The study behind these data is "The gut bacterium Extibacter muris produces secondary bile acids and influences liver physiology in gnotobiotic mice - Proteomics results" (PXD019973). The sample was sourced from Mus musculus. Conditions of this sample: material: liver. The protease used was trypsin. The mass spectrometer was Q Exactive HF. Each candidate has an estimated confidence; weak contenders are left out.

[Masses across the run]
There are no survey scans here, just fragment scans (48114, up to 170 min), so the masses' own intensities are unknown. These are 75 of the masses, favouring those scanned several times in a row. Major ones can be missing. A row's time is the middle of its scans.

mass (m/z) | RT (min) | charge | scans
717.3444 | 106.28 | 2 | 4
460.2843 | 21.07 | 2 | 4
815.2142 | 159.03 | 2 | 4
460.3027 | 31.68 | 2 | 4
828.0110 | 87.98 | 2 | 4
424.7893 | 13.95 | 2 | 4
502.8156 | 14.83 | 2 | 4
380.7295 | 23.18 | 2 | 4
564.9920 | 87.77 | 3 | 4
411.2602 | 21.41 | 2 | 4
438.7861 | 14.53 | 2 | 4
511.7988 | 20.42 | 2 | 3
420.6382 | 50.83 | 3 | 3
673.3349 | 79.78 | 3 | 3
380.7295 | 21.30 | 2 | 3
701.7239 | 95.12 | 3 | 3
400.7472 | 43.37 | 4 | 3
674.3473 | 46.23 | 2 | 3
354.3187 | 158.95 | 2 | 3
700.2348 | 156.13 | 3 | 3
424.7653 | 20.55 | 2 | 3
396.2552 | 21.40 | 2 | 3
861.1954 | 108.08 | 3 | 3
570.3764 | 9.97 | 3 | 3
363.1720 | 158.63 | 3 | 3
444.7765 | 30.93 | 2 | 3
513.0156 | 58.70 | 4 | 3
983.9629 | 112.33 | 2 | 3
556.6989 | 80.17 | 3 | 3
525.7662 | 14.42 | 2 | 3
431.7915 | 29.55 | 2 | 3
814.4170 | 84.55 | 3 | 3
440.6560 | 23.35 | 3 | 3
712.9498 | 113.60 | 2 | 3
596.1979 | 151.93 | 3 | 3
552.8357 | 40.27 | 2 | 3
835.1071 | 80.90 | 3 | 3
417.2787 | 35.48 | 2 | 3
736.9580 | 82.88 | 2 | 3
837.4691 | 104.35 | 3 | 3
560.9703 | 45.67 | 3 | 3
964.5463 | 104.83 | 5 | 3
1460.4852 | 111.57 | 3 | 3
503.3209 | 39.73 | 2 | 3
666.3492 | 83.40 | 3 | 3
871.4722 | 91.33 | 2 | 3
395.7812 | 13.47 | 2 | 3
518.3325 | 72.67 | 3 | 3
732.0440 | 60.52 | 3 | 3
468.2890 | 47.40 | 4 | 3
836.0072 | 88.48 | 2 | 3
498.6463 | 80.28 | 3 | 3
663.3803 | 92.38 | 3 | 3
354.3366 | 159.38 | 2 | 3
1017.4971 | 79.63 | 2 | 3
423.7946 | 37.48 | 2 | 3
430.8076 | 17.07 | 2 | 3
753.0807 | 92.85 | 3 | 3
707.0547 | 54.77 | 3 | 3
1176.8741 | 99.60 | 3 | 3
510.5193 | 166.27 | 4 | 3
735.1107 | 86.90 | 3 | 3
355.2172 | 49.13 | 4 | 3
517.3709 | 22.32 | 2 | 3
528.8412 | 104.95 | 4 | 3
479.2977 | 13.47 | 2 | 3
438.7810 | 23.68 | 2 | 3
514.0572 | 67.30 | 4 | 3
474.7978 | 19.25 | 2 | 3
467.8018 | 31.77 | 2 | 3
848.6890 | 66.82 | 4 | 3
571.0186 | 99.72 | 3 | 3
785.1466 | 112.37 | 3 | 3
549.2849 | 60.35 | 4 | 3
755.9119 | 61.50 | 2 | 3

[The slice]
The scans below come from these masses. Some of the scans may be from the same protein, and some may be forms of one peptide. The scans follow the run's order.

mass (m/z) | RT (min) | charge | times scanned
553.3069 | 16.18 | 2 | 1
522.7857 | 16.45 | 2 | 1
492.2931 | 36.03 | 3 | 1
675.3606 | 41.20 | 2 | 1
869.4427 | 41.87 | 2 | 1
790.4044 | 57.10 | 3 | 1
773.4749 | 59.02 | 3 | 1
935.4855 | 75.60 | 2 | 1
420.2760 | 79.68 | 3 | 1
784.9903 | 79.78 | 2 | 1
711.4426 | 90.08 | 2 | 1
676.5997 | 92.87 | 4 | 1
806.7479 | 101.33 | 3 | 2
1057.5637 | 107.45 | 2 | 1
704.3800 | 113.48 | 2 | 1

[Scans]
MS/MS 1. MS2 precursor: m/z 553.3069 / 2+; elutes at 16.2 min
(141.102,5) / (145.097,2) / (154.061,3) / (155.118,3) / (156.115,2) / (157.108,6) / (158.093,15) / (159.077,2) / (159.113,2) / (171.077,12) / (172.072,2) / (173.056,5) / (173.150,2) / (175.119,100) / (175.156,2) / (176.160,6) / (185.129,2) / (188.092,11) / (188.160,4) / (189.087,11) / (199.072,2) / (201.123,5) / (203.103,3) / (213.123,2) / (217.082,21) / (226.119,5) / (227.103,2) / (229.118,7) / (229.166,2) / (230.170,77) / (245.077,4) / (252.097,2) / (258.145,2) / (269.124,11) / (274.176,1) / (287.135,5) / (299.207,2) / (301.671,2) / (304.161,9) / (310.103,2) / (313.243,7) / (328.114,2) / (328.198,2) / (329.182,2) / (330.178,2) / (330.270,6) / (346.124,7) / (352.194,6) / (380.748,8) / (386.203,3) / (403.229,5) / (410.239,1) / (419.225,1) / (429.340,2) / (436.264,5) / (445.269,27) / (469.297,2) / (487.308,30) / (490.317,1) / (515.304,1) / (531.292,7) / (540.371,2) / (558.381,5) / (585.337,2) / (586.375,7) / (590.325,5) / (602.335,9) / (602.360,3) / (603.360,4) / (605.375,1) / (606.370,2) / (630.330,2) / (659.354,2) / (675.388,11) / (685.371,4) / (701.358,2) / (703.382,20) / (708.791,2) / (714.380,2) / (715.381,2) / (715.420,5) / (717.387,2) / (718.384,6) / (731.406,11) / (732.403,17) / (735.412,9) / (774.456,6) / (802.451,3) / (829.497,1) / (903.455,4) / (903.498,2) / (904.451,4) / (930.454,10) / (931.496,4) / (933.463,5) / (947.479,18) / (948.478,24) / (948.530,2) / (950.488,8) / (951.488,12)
Possible identities:
1. TDEK[+229.1629]VER, fairly confident, 95%
Protein: Microsomal glutathione S-transferase 1 (Mgst1, Q91VS7)
Fragment ions:
175.119,y1
304.161,y2
403.229,y3
380.748,y4(2+)
445.269,y5(2+)
217.082,b2
346.124,b3
703.382,b4
352.194,b4(2+)
802.451,b5
931.496,b6
157.108,y1-18
158.093,y1-17
287.135,y2-17
386.203,y3-17
436.264,y5-18(2+)
199.072,b2-18
328.114,b3-18
685.371,b4-18
189.087,a2
675.388,a4
774.456,a5
903.498,a6
586.375,EK[+229.1629]V internal
602.335,DEK[+229.1629] internal
715.420,EK[+229.1629]VE internal
230.170,whole tag

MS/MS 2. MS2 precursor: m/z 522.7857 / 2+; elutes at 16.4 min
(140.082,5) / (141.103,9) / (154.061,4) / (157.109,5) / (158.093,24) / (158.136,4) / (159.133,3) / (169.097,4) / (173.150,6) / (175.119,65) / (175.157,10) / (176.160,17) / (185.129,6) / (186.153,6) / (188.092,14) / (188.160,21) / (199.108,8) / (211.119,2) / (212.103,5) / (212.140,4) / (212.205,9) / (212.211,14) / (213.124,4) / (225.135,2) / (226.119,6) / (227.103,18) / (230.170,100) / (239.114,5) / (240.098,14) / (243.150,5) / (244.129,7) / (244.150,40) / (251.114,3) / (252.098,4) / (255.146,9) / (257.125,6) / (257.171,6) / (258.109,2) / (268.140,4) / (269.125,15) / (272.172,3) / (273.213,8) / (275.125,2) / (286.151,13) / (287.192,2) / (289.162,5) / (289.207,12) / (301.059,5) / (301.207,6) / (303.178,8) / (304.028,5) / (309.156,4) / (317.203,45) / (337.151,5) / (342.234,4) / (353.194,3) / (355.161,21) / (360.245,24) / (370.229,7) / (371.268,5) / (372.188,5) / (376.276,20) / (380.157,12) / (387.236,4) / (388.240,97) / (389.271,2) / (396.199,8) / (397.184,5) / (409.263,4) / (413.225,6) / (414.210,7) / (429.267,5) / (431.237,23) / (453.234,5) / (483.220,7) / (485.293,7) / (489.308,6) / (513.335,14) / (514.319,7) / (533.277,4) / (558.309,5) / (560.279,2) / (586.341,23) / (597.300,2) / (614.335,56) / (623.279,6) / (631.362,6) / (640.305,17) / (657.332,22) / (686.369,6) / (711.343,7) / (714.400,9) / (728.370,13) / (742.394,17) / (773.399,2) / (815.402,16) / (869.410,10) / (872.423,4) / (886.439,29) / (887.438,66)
Possible identities:
1. [+229.1629]-SAPEQQR, confident, 99%
Protein: Catalase (Cat, P24270)
Fragment ions:
175.119,y1
303.178,y2
431.237,y3
560.279,y4
657.332,y5
728.370,y6
317.203,b1
388.240,b2
485.293,b3
614.335,b4
742.394,b5
157.109,y1-18
158.093,y1-17
286.151,y2-17
413.225,y3-18
414.210,y3-17
640.305,y5-17
711.343,y6-17
370.229,b2-18
289.207,a1
360.245,a2
586.341,a4
714.400,a5
337.151,PEQ-18 internal
355.161,PEQ internal
483.220,PEQQ internal
230.170,whole tag

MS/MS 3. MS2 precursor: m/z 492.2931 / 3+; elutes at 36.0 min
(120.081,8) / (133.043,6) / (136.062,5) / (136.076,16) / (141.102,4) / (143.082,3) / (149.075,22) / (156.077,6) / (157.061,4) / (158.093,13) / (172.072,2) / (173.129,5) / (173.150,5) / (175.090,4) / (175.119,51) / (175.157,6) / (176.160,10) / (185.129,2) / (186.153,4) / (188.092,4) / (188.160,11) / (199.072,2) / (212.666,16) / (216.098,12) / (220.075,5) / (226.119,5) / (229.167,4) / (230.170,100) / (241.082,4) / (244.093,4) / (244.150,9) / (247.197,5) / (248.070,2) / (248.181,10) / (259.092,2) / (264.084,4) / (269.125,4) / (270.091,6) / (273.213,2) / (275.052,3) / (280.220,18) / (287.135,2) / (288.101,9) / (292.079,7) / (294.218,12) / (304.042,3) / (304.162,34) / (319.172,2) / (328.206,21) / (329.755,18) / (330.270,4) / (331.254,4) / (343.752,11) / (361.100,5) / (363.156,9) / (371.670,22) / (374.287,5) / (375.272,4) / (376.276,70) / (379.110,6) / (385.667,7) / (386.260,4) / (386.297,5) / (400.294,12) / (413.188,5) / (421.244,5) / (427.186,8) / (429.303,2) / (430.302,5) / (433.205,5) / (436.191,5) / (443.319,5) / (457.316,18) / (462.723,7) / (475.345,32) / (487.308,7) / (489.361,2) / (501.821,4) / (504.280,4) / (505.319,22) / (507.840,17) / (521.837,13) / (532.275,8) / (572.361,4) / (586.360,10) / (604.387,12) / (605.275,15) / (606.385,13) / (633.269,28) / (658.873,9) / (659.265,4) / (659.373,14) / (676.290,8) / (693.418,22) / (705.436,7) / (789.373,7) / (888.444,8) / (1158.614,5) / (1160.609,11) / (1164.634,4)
Possible identities:
1. [+229.1629]-K[+229.1629]VLNEEER, confident, 99%
Protein: Catalase (Cat, P24270)
Fragment ions:
175.119,y1
304.162,y2
433.205,y3
676.290,y5
789.373,y6
888.444,y7
294.218,b1(2+)
343.752,b2(2+)
400.294,b3(2+)
457.316,b4(2+)
521.837,b5(2+)
586.360,b6(2+)
158.093,y1-17
287.135,y2-17
659.265,y5-17
230.170,whole tag

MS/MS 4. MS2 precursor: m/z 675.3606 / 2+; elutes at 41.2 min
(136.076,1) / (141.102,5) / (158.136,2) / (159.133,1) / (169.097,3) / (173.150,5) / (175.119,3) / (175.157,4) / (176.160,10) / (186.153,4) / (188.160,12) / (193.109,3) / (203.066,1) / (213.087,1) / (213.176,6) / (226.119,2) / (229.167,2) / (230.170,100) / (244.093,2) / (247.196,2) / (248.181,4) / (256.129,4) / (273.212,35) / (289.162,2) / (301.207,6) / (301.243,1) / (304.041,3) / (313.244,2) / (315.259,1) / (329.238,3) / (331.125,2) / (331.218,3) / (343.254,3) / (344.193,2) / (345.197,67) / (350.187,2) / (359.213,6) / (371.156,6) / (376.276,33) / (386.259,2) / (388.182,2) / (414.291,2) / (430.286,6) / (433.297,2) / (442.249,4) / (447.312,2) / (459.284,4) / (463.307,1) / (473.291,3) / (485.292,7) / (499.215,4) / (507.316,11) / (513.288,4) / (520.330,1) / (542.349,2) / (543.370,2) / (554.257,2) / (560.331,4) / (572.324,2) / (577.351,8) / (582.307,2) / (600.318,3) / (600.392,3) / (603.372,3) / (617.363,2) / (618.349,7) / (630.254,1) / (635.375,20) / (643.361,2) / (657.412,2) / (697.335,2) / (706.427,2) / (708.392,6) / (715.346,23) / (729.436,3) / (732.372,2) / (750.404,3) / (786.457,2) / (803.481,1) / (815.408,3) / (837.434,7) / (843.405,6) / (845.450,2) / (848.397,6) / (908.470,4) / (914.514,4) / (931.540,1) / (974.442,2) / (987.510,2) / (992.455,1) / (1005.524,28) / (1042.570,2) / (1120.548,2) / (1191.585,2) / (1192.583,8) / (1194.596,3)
Possible identities:
1. [+229.1629]-DPASDQMK[+229.1629], confident, 99%
Protein: Catalase (Cat, P24270)
Fragment ions:
376.276,y1
507.316,y2
635.375,y3
750.404,y4
837.434,y5
908.470,y6
1005.524,y7
345.197,b1
442.249,b2
513.288,b3
600.318,b4
715.346,b5
843.405,b6
974.442,b7
617.363,y3-18
618.349,y3-17
987.510,y7-18
582.307,b4-18
697.335,b5-18
485.292,a3
572.324,a4
815.408,a6
256.129,PAS internal
331.125,SDQ internal
371.156,PASD internal
499.215,PASDQ internal
630.254,PASDQM internal
230.170,whole tag

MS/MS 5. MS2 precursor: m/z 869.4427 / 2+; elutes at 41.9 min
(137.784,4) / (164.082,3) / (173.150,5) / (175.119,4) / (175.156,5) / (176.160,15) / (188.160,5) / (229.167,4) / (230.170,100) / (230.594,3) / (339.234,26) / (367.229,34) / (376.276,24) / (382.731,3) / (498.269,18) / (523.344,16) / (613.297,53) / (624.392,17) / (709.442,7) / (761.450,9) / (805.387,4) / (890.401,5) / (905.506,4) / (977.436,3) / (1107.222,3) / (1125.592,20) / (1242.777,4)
Possible identities:
1. [+229.1629]-HMN[+0.9840]GYGSHTFK[+229.1629], confident, 99%
Protein: Catalase (Cat, P24270)
Fragment ions:
376.276,y1
523.344,y2
624.392,y3
761.450,y4
905.506,y6
1125.592,y8
367.229,b1
498.269,b2
613.297,b3
890.401,b6
977.436,b7
339.234,a1
230.170,whole tag

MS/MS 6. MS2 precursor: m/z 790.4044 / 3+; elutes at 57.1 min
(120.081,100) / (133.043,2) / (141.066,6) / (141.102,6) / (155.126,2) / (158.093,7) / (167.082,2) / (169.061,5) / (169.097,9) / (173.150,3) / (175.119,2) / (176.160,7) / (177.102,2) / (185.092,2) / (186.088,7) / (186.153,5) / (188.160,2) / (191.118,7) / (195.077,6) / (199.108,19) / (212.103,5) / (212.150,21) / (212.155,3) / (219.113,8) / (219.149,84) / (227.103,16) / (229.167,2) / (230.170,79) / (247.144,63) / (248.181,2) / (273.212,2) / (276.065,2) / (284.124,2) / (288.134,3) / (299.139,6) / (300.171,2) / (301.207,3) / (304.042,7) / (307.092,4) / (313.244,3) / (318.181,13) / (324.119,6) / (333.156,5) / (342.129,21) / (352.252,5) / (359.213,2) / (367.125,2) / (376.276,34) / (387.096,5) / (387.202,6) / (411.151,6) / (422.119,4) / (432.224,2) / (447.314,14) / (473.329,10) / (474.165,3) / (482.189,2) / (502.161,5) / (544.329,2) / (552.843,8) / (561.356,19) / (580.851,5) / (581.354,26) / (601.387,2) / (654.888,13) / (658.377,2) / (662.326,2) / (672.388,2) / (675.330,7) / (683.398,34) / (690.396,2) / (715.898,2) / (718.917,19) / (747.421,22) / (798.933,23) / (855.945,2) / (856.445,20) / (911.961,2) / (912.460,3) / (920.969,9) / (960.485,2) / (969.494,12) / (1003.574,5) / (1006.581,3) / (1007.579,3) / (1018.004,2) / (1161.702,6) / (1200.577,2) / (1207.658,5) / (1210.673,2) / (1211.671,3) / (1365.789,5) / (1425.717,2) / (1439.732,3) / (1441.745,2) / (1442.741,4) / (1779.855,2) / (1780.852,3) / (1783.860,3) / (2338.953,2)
Possible identities:
1. VFANPEDC[+57.0215]AGFGK[+229.1629]GENAK[+229.1629], confident, 99%
Protein: Microsomal glutathione S-transferase 1 (Mgst1, Q91VS7)
Fragment ions:
376.276,y1
447.314,y2
561.356,y3
690.396,y4
747.421,y5
552.843,y6(2+)
1161.702,y7
581.354,y7(2+)
654.888,y8(2+)
1365.789,y9
683.398,y9(2+)
718.917,y10(2+)
798.933,y11(2+)
856.445,y12(2+)
920.969,y13(2+)
969.494,y14(2+)
247.144,b2
318.181,b3
432.224,b4
544.329,y3-17
672.388,y4-18
911.961,y13-18(2+)
912.460,y13-17(2+)
960.485,y14-18(2+)
1018.004,y15-17(2+)
300.171,b3-18
219.149,a2
158.093,AN-28 internal
186.088,AN internal
191.118,FA-28 internal
199.108,PE-28 internal
212.103,NP internal
219.113,FA internal
227.103,PE internal
276.065,DC[+57.0215] internal
324.119,PED-18 internal
333.156,FAN internal
342.129,PED internal
502.161,PEDC[+57.0215] internal
658.377,K[+229.1629]GEN internal
120.081,imm F
133.043,imm C(cam)
230.170,whole tag

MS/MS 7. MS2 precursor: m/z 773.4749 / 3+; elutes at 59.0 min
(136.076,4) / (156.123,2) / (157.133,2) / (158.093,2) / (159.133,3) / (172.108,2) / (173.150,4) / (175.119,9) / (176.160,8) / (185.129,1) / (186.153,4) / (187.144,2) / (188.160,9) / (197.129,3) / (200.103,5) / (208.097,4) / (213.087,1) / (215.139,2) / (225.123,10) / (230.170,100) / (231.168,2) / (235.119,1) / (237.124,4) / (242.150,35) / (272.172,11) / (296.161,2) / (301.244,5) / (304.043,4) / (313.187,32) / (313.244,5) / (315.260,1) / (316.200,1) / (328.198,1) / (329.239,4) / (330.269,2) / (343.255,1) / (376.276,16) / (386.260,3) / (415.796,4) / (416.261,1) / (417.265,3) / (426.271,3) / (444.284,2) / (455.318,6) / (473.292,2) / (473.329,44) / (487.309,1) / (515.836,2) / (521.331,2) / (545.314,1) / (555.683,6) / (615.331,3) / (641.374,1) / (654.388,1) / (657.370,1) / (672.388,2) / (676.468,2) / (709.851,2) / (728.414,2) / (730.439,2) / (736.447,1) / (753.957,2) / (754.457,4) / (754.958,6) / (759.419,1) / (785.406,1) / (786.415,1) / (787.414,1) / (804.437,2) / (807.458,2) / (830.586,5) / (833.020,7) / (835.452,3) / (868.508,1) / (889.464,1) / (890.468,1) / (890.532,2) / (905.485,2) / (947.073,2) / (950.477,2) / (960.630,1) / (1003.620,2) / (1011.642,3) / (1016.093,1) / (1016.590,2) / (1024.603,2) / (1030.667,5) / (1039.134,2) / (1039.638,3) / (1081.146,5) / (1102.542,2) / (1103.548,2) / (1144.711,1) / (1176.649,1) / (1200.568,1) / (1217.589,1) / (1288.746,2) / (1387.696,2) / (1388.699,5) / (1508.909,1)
Possible identities:
1. IQALLDK[+229.1629]YNAEK[+229.1629]PK[+229.1629], confident, 99%
Protein: Catalase (Cat, P24270)
Fragment ions:
376.276,y1
473.329,y2
830.586,y3
415.796,y3(2+)
1030.667,y5
515.836,y5(2+)
1144.711,y6
833.020,y8(2+)
890.532,y9(2+)
947.073,y10(2+)
1003.620,y11(2+)
1039.134,y12(2+)
242.150,b2
313.187,b3
426.271,b4
654.388,b6
1011.642,b7
1288.746,b9
455.318,y2-18
225.123,b2-17
296.161,b3-17
672.388,NAEK[+229.1629] internal
136.076,imm Y
230.170,whole tag
1039.638,y12(2+)+i

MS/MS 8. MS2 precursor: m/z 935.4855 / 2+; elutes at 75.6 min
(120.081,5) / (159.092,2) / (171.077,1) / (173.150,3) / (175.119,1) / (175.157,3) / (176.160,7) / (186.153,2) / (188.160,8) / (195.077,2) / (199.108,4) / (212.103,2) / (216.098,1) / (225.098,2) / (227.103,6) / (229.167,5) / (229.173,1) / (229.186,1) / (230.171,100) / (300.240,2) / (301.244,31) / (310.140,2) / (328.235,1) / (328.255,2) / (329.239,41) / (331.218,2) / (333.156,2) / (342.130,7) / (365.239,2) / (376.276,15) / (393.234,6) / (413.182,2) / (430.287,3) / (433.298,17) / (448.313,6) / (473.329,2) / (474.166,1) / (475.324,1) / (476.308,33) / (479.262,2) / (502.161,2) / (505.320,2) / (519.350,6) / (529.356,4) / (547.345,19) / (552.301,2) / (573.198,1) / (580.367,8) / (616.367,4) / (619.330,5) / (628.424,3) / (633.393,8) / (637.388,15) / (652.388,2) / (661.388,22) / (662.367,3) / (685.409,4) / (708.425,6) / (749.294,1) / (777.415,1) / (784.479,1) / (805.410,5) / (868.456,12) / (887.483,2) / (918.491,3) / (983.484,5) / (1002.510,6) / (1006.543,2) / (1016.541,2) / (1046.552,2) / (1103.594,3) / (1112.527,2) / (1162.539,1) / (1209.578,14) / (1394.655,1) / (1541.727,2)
Possible identities:
1. [+229.1629]-VFANPEDC[+57.0215]AGFGK[+229.1629], confident, 99%
Protein: Microsomal glutathione S-transferase 1 (Mgst1, Q91VS7)
Fragment ions:
376.276,y1
433.298,y2
580.367,y3
637.388,y4
708.425,y5
868.456,y6
983.484,y7
1112.527,y8
1209.578,y9
1394.655,y11
1541.727,y12
329.239,b1
476.308,b2
547.345,b3
661.388,b4
887.483,b6
1002.510,b7
1162.539,b8
301.244,a1
448.313,a2
519.350,a3
633.393,a4
199.108,PE-28 internal
212.103,NP internal
227.103,PE internal
333.156,FAN internal
342.130,PED internal
502.161,PEDC[+57.0215] internal
573.198,PEDC[+57.0215]A internal
120.081,imm F
230.171,whole tag

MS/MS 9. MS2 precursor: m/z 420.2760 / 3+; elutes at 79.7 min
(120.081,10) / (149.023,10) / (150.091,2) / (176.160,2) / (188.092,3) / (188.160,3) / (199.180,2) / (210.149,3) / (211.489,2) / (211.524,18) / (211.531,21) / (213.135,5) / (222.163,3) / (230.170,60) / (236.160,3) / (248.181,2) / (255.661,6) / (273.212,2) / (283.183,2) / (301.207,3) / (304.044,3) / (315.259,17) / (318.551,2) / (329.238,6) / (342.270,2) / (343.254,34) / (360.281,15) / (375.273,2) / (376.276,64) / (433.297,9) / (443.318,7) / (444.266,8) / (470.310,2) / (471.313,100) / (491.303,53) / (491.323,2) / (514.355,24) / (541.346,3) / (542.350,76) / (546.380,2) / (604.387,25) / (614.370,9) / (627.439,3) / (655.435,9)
Possible identities:
1. [+229.1629]-IQALLDK[+229.1629], confident, 99%
Protein: Catalase (Cat, P24270)
Fragment ions:
376.276,y1
491.303,y2
604.387,y3
343.254,b1
471.313,b2
542.350,b3
655.435,b4
315.259,a1
443.318,a2
514.355,a3
627.439,a4
230.170,whole tag

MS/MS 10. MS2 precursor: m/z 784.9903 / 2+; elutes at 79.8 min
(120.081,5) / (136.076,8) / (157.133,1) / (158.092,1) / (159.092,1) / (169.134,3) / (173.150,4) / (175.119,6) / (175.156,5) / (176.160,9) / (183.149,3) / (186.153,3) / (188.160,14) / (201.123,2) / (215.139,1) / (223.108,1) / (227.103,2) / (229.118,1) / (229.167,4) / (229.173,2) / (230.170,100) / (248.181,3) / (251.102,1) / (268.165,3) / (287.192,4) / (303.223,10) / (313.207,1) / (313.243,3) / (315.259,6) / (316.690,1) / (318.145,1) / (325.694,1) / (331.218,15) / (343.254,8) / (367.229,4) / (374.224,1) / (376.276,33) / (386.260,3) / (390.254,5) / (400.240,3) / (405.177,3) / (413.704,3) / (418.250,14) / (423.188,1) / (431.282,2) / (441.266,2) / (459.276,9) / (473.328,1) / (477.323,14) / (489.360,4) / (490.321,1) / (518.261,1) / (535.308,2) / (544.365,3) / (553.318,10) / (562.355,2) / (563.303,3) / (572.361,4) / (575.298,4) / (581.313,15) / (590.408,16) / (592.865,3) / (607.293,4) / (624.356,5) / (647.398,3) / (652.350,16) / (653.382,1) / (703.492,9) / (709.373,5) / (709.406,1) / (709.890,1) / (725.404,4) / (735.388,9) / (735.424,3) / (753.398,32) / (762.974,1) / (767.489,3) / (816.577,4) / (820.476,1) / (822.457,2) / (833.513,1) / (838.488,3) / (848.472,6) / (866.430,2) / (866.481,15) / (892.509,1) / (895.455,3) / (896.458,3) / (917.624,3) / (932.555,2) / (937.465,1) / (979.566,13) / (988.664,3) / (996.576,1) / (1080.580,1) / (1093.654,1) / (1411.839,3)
Possible identities:
1. [+229.1629]-TSYATIILTK[+229.1629], confident, 99%
Protein: Microsomal glutathione S-transferase 1 (Mgst1, Q91VS7)
Fragment ions:
376.276,y1
477.323,y2
590.408,y3
703.492,y4
816.577,y5
917.624,y6
988.664,y7
331.218,b1
418.250,b2
581.313,b3
652.350,b4
753.398,b5
866.481,b6
979.566,b7
400.240,b2-18
563.303,b3-18
735.388,b5-18
848.472,b6-18
303.223,a1
390.254,a2
553.318,a3
624.356,a4
725.404,a5
838.488,a6
215.139,TI internal
223.108,SY-28 internal
251.102,SY internal
423.188,SYAT internal
136.076,imm Y
230.170,whole tag

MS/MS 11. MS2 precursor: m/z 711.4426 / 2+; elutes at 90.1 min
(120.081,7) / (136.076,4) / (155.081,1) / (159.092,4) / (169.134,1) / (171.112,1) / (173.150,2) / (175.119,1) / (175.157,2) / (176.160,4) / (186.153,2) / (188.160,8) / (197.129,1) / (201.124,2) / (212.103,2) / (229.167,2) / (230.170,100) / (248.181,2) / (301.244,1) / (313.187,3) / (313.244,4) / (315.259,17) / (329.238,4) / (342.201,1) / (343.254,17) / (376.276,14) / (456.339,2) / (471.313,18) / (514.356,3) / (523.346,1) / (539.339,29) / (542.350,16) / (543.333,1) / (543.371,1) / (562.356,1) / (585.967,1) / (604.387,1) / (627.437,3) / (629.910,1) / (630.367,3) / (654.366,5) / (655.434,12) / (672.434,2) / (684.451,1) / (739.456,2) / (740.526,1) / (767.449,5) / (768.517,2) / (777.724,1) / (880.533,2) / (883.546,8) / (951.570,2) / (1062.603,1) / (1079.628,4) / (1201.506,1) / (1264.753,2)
Compared with scan 9, this peptide measures about 163.06 Da heavier. The peaks in common include that scan's b1, b2, b3 and b4. Moved by the same mass: scan 9's y1 to 539.339 (y2 here), y2 to 654.366 (y3 here), y3 to 767.449 (y4 here).
Possible identities:
1. [+229.1629]-IQALLDK[+229.1629]Y, confident, 99%
Protein: Catalase (Cat, P24270)
Fragment ions:
539.339,y2
654.366,y3
767.449,y4
880.533,y5
951.570,y6
1079.628,y7
343.254,b1
471.313,b2
542.350,b3
655.434,b4
768.517,b5
883.546,b6
1062.603,y7-17
315.259,a1
514.356,a3
627.437,a4
740.526,a5
313.187,QAL internal
342.201,LLD internal
136.076,imm Y
230.170,whole tag

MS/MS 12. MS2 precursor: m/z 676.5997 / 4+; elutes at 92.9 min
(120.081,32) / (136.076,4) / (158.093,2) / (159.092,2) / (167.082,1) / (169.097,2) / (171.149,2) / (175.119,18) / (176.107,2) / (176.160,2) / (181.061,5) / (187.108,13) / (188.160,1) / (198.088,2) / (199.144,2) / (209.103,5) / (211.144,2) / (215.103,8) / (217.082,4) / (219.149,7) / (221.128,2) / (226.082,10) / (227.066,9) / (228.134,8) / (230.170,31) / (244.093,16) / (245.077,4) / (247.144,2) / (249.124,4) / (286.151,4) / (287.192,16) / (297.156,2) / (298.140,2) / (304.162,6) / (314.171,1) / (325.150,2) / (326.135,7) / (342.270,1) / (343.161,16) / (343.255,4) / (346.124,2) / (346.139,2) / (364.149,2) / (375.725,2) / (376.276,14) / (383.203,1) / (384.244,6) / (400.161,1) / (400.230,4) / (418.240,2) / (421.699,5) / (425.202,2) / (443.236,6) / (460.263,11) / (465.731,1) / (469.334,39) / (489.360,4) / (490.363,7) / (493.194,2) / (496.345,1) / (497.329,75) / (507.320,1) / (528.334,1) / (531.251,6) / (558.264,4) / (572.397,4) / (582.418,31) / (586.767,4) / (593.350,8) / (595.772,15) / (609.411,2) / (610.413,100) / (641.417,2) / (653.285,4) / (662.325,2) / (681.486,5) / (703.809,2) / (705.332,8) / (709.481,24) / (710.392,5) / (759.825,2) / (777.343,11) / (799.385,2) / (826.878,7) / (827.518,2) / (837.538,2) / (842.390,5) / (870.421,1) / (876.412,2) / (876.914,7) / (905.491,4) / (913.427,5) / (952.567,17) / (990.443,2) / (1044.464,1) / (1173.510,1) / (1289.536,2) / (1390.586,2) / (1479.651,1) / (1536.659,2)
Possible identities:
1. [+229.1629]-GPLLVQDVVFTDEMAHFDRER, confident, 99%
Protein: Catalase (Cat, P24270)
Fragment ions:
175.119,y1
304.162,y2
460.263,y3
465.731,y7(2+)
531.251,y8(2+)
595.772,y9(2+)
653.285,y10(2+)
703.809,y11(2+)
777.343,y12(2+)
826.878,y13(2+)
876.412,y14(2+)
287.192,b1
384.244,b2
497.329,b3
610.413,b4
709.481,b5
837.538,b6
952.567,b7
158.093,y1-17
286.151,y2-18
443.236,y3-17
558.264,y4-17
705.332,y5-17
842.390,y6-17
421.699,y6-17(2+)
913.427,y7-17
1044.464,y8-17
1173.510,y9-17
586.767,y9-18(2+)
1536.659,y12-17
469.334,a3
582.418,a4
681.486,a5
171.149,VV-28 internal
187.108,DV-28 internal
199.144,VV internal
209.103,AH internal
211.144,PL internal
215.103,DV internal
217.082,TD internal
219.149,VF-28 internal
221.128,FT-28 internal
227.066,DE-18 internal
228.134,VQ internal
244.093,QD internal
245.077,DE internal
247.144,VF internal
249.124,FT internal
314.171,DVV internal
343.161,VQD internal
346.124,TDE internal
346.139,FTD-18 internal
364.149,FTD internal
400.161,HFD internal
493.194,FTDE internal
120.081,imm F
230.170,whole tag

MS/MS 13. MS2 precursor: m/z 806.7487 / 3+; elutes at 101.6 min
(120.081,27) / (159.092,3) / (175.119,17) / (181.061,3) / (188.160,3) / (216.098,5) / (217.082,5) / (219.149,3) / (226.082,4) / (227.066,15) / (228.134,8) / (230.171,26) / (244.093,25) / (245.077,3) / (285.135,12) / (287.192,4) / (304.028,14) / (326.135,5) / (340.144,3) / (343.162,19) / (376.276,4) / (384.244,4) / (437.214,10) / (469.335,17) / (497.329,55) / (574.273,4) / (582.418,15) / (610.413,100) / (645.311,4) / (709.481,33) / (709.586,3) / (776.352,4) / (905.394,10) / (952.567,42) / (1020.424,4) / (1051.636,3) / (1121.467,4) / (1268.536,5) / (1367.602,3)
Relative to scan 12, the neutral mass is about 285.15 Da lighter. Recurring here: scan 12's b1, b2, b3, b4, b5, b7 and y1.
Possible identities:
1. [+229.1629]-GPLLVQDVVFTDEMAHFDR, confident, 99%
Protein: Catalase (Cat, P24270)
Fragment ions:
175.119,y1
437.214,y3
574.273,y4
645.311,y5
776.352,y6
905.394,y7
1020.424,y8
1121.467,y9
1268.536,y10
1367.602,y11
287.192,b1
384.244,b2
497.329,b3
610.413,b4
709.481,b5
952.567,b7
1051.636,b8
469.335,a3
582.418,a4
216.098,QD-28 internal
217.082,TD internal
227.066,DE-18 internal
228.134,VQ internal
244.093,QD internal
245.077,DE internal
285.135,HF internal
340.144,MAH internal
343.162,VQD internal
120.081,imm F
230.171,whole tag

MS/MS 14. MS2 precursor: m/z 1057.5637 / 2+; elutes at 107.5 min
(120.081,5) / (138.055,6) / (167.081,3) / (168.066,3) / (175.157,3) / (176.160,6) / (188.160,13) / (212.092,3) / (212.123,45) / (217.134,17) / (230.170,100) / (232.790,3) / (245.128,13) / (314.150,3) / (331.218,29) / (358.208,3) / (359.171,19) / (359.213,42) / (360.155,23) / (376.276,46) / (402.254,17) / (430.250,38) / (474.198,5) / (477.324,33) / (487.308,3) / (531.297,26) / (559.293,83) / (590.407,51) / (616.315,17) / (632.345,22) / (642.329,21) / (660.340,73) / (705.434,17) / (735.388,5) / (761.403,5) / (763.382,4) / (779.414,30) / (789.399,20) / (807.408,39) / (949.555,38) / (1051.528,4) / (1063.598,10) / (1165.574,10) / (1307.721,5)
Possible identities:
1. [+229.1629]-EAETFPFNPFDLTK[+229.1629], confident, 99%
Protein: Catalase (Cat, P24270)
Fragment ions:
376.276,y1
477.324,y2
590.407,y3
705.434,y4
949.555,y6
1063.598,y7
1307.721,y9
359.213,b1
430.250,b2
559.293,b3
660.340,b4
807.408,b5
1051.528,b7
1165.574,b8
642.329,b4-18
789.399,b5-18
331.218,a1
402.254,a2
531.297,a3
632.345,a4
779.414,a5
217.134,FP-28 internal
245.128,FP internal
359.171,PFN internal
360.155,PFD internal
474.198,NPFD internal
120.081,imm F
230.170,whole tag

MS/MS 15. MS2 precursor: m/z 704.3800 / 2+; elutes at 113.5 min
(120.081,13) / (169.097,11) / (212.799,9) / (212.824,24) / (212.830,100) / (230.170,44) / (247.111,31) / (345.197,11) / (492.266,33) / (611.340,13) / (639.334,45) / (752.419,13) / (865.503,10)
Possible identities:
1. [+229.1629]-DFFLLPAQPM, confident, 99%
Protein: Kynurenine 3-monooxygenase (Kmo, Q91WN4)
Fragment ions:
247.111,y2
345.197,b1
492.266,b2
639.334,b3
752.419,b4
865.503,b5
611.340,a3
169.097,PA internal
120.081,imm F
230.170,whole tag

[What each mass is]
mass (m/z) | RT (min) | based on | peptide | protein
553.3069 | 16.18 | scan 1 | TDEK[+229.1629]VER | Mgst1
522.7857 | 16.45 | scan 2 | [+229.1629]-SAPEQQR | Cat
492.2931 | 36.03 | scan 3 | [+229.1629]-K[+229.1629]VLNEEER | Cat
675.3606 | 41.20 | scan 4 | [+229.1629]-DPASDQMK[+229.1629] | Cat
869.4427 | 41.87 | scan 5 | [+229.1629]-HMN[+0.9840]GYGSHTFK[+229.1629] | Cat
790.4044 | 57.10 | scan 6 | VFANPEDC[+57.0215]AGFGK[+229.1629]GENAK[+229.1629] | Mgst1
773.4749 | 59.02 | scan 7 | IQALLDK[+229.1629]YNAEK[+229.1629]PK[+229.1629] | Cat
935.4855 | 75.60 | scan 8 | [+229.1629]-VFANPEDC[+57.0215]AGFGK[+229.1629] | Mgst1
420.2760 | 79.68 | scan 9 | [+229.1629]-IQALLDK[+229.1629] | Cat
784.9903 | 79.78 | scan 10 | [+229.1629]-TSYATIILTK[+229.1629] | Mgst1
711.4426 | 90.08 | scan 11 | [+229.1629]-IQALLDK[+229.1629]Y | Cat
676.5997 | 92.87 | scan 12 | [+229.1629]-GPLLVQDVVFTDEMAHFDRER | Cat
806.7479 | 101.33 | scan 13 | [+229.1629]-GPLLVQDVVFTDEMAHFDR | Cat
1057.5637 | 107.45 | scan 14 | [+229.1629]-EAETFPFNPFDLTK[+229.1629] | Cat
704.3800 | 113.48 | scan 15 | [+229.1629]-DFFLLPAQPM | Kmo

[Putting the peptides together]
- Scans 1, 6, 8 and 10: 4 peptides of Microsomal glutathione S-transferase 1 (Mgst1, Q91VS7). These scans cover residues 17-26, 43-60 and 65-71 of its 155 residues.
- Scans 2, 3, 4, 5, 7, 9, 11, 12, 13 and 14: 10 peptides of Catalase (Cat, P24270). These scans cover residues 6-13, 48-68, 211-221, 288-301, 410-416, 449-456 and 493-506 of its 527 residues.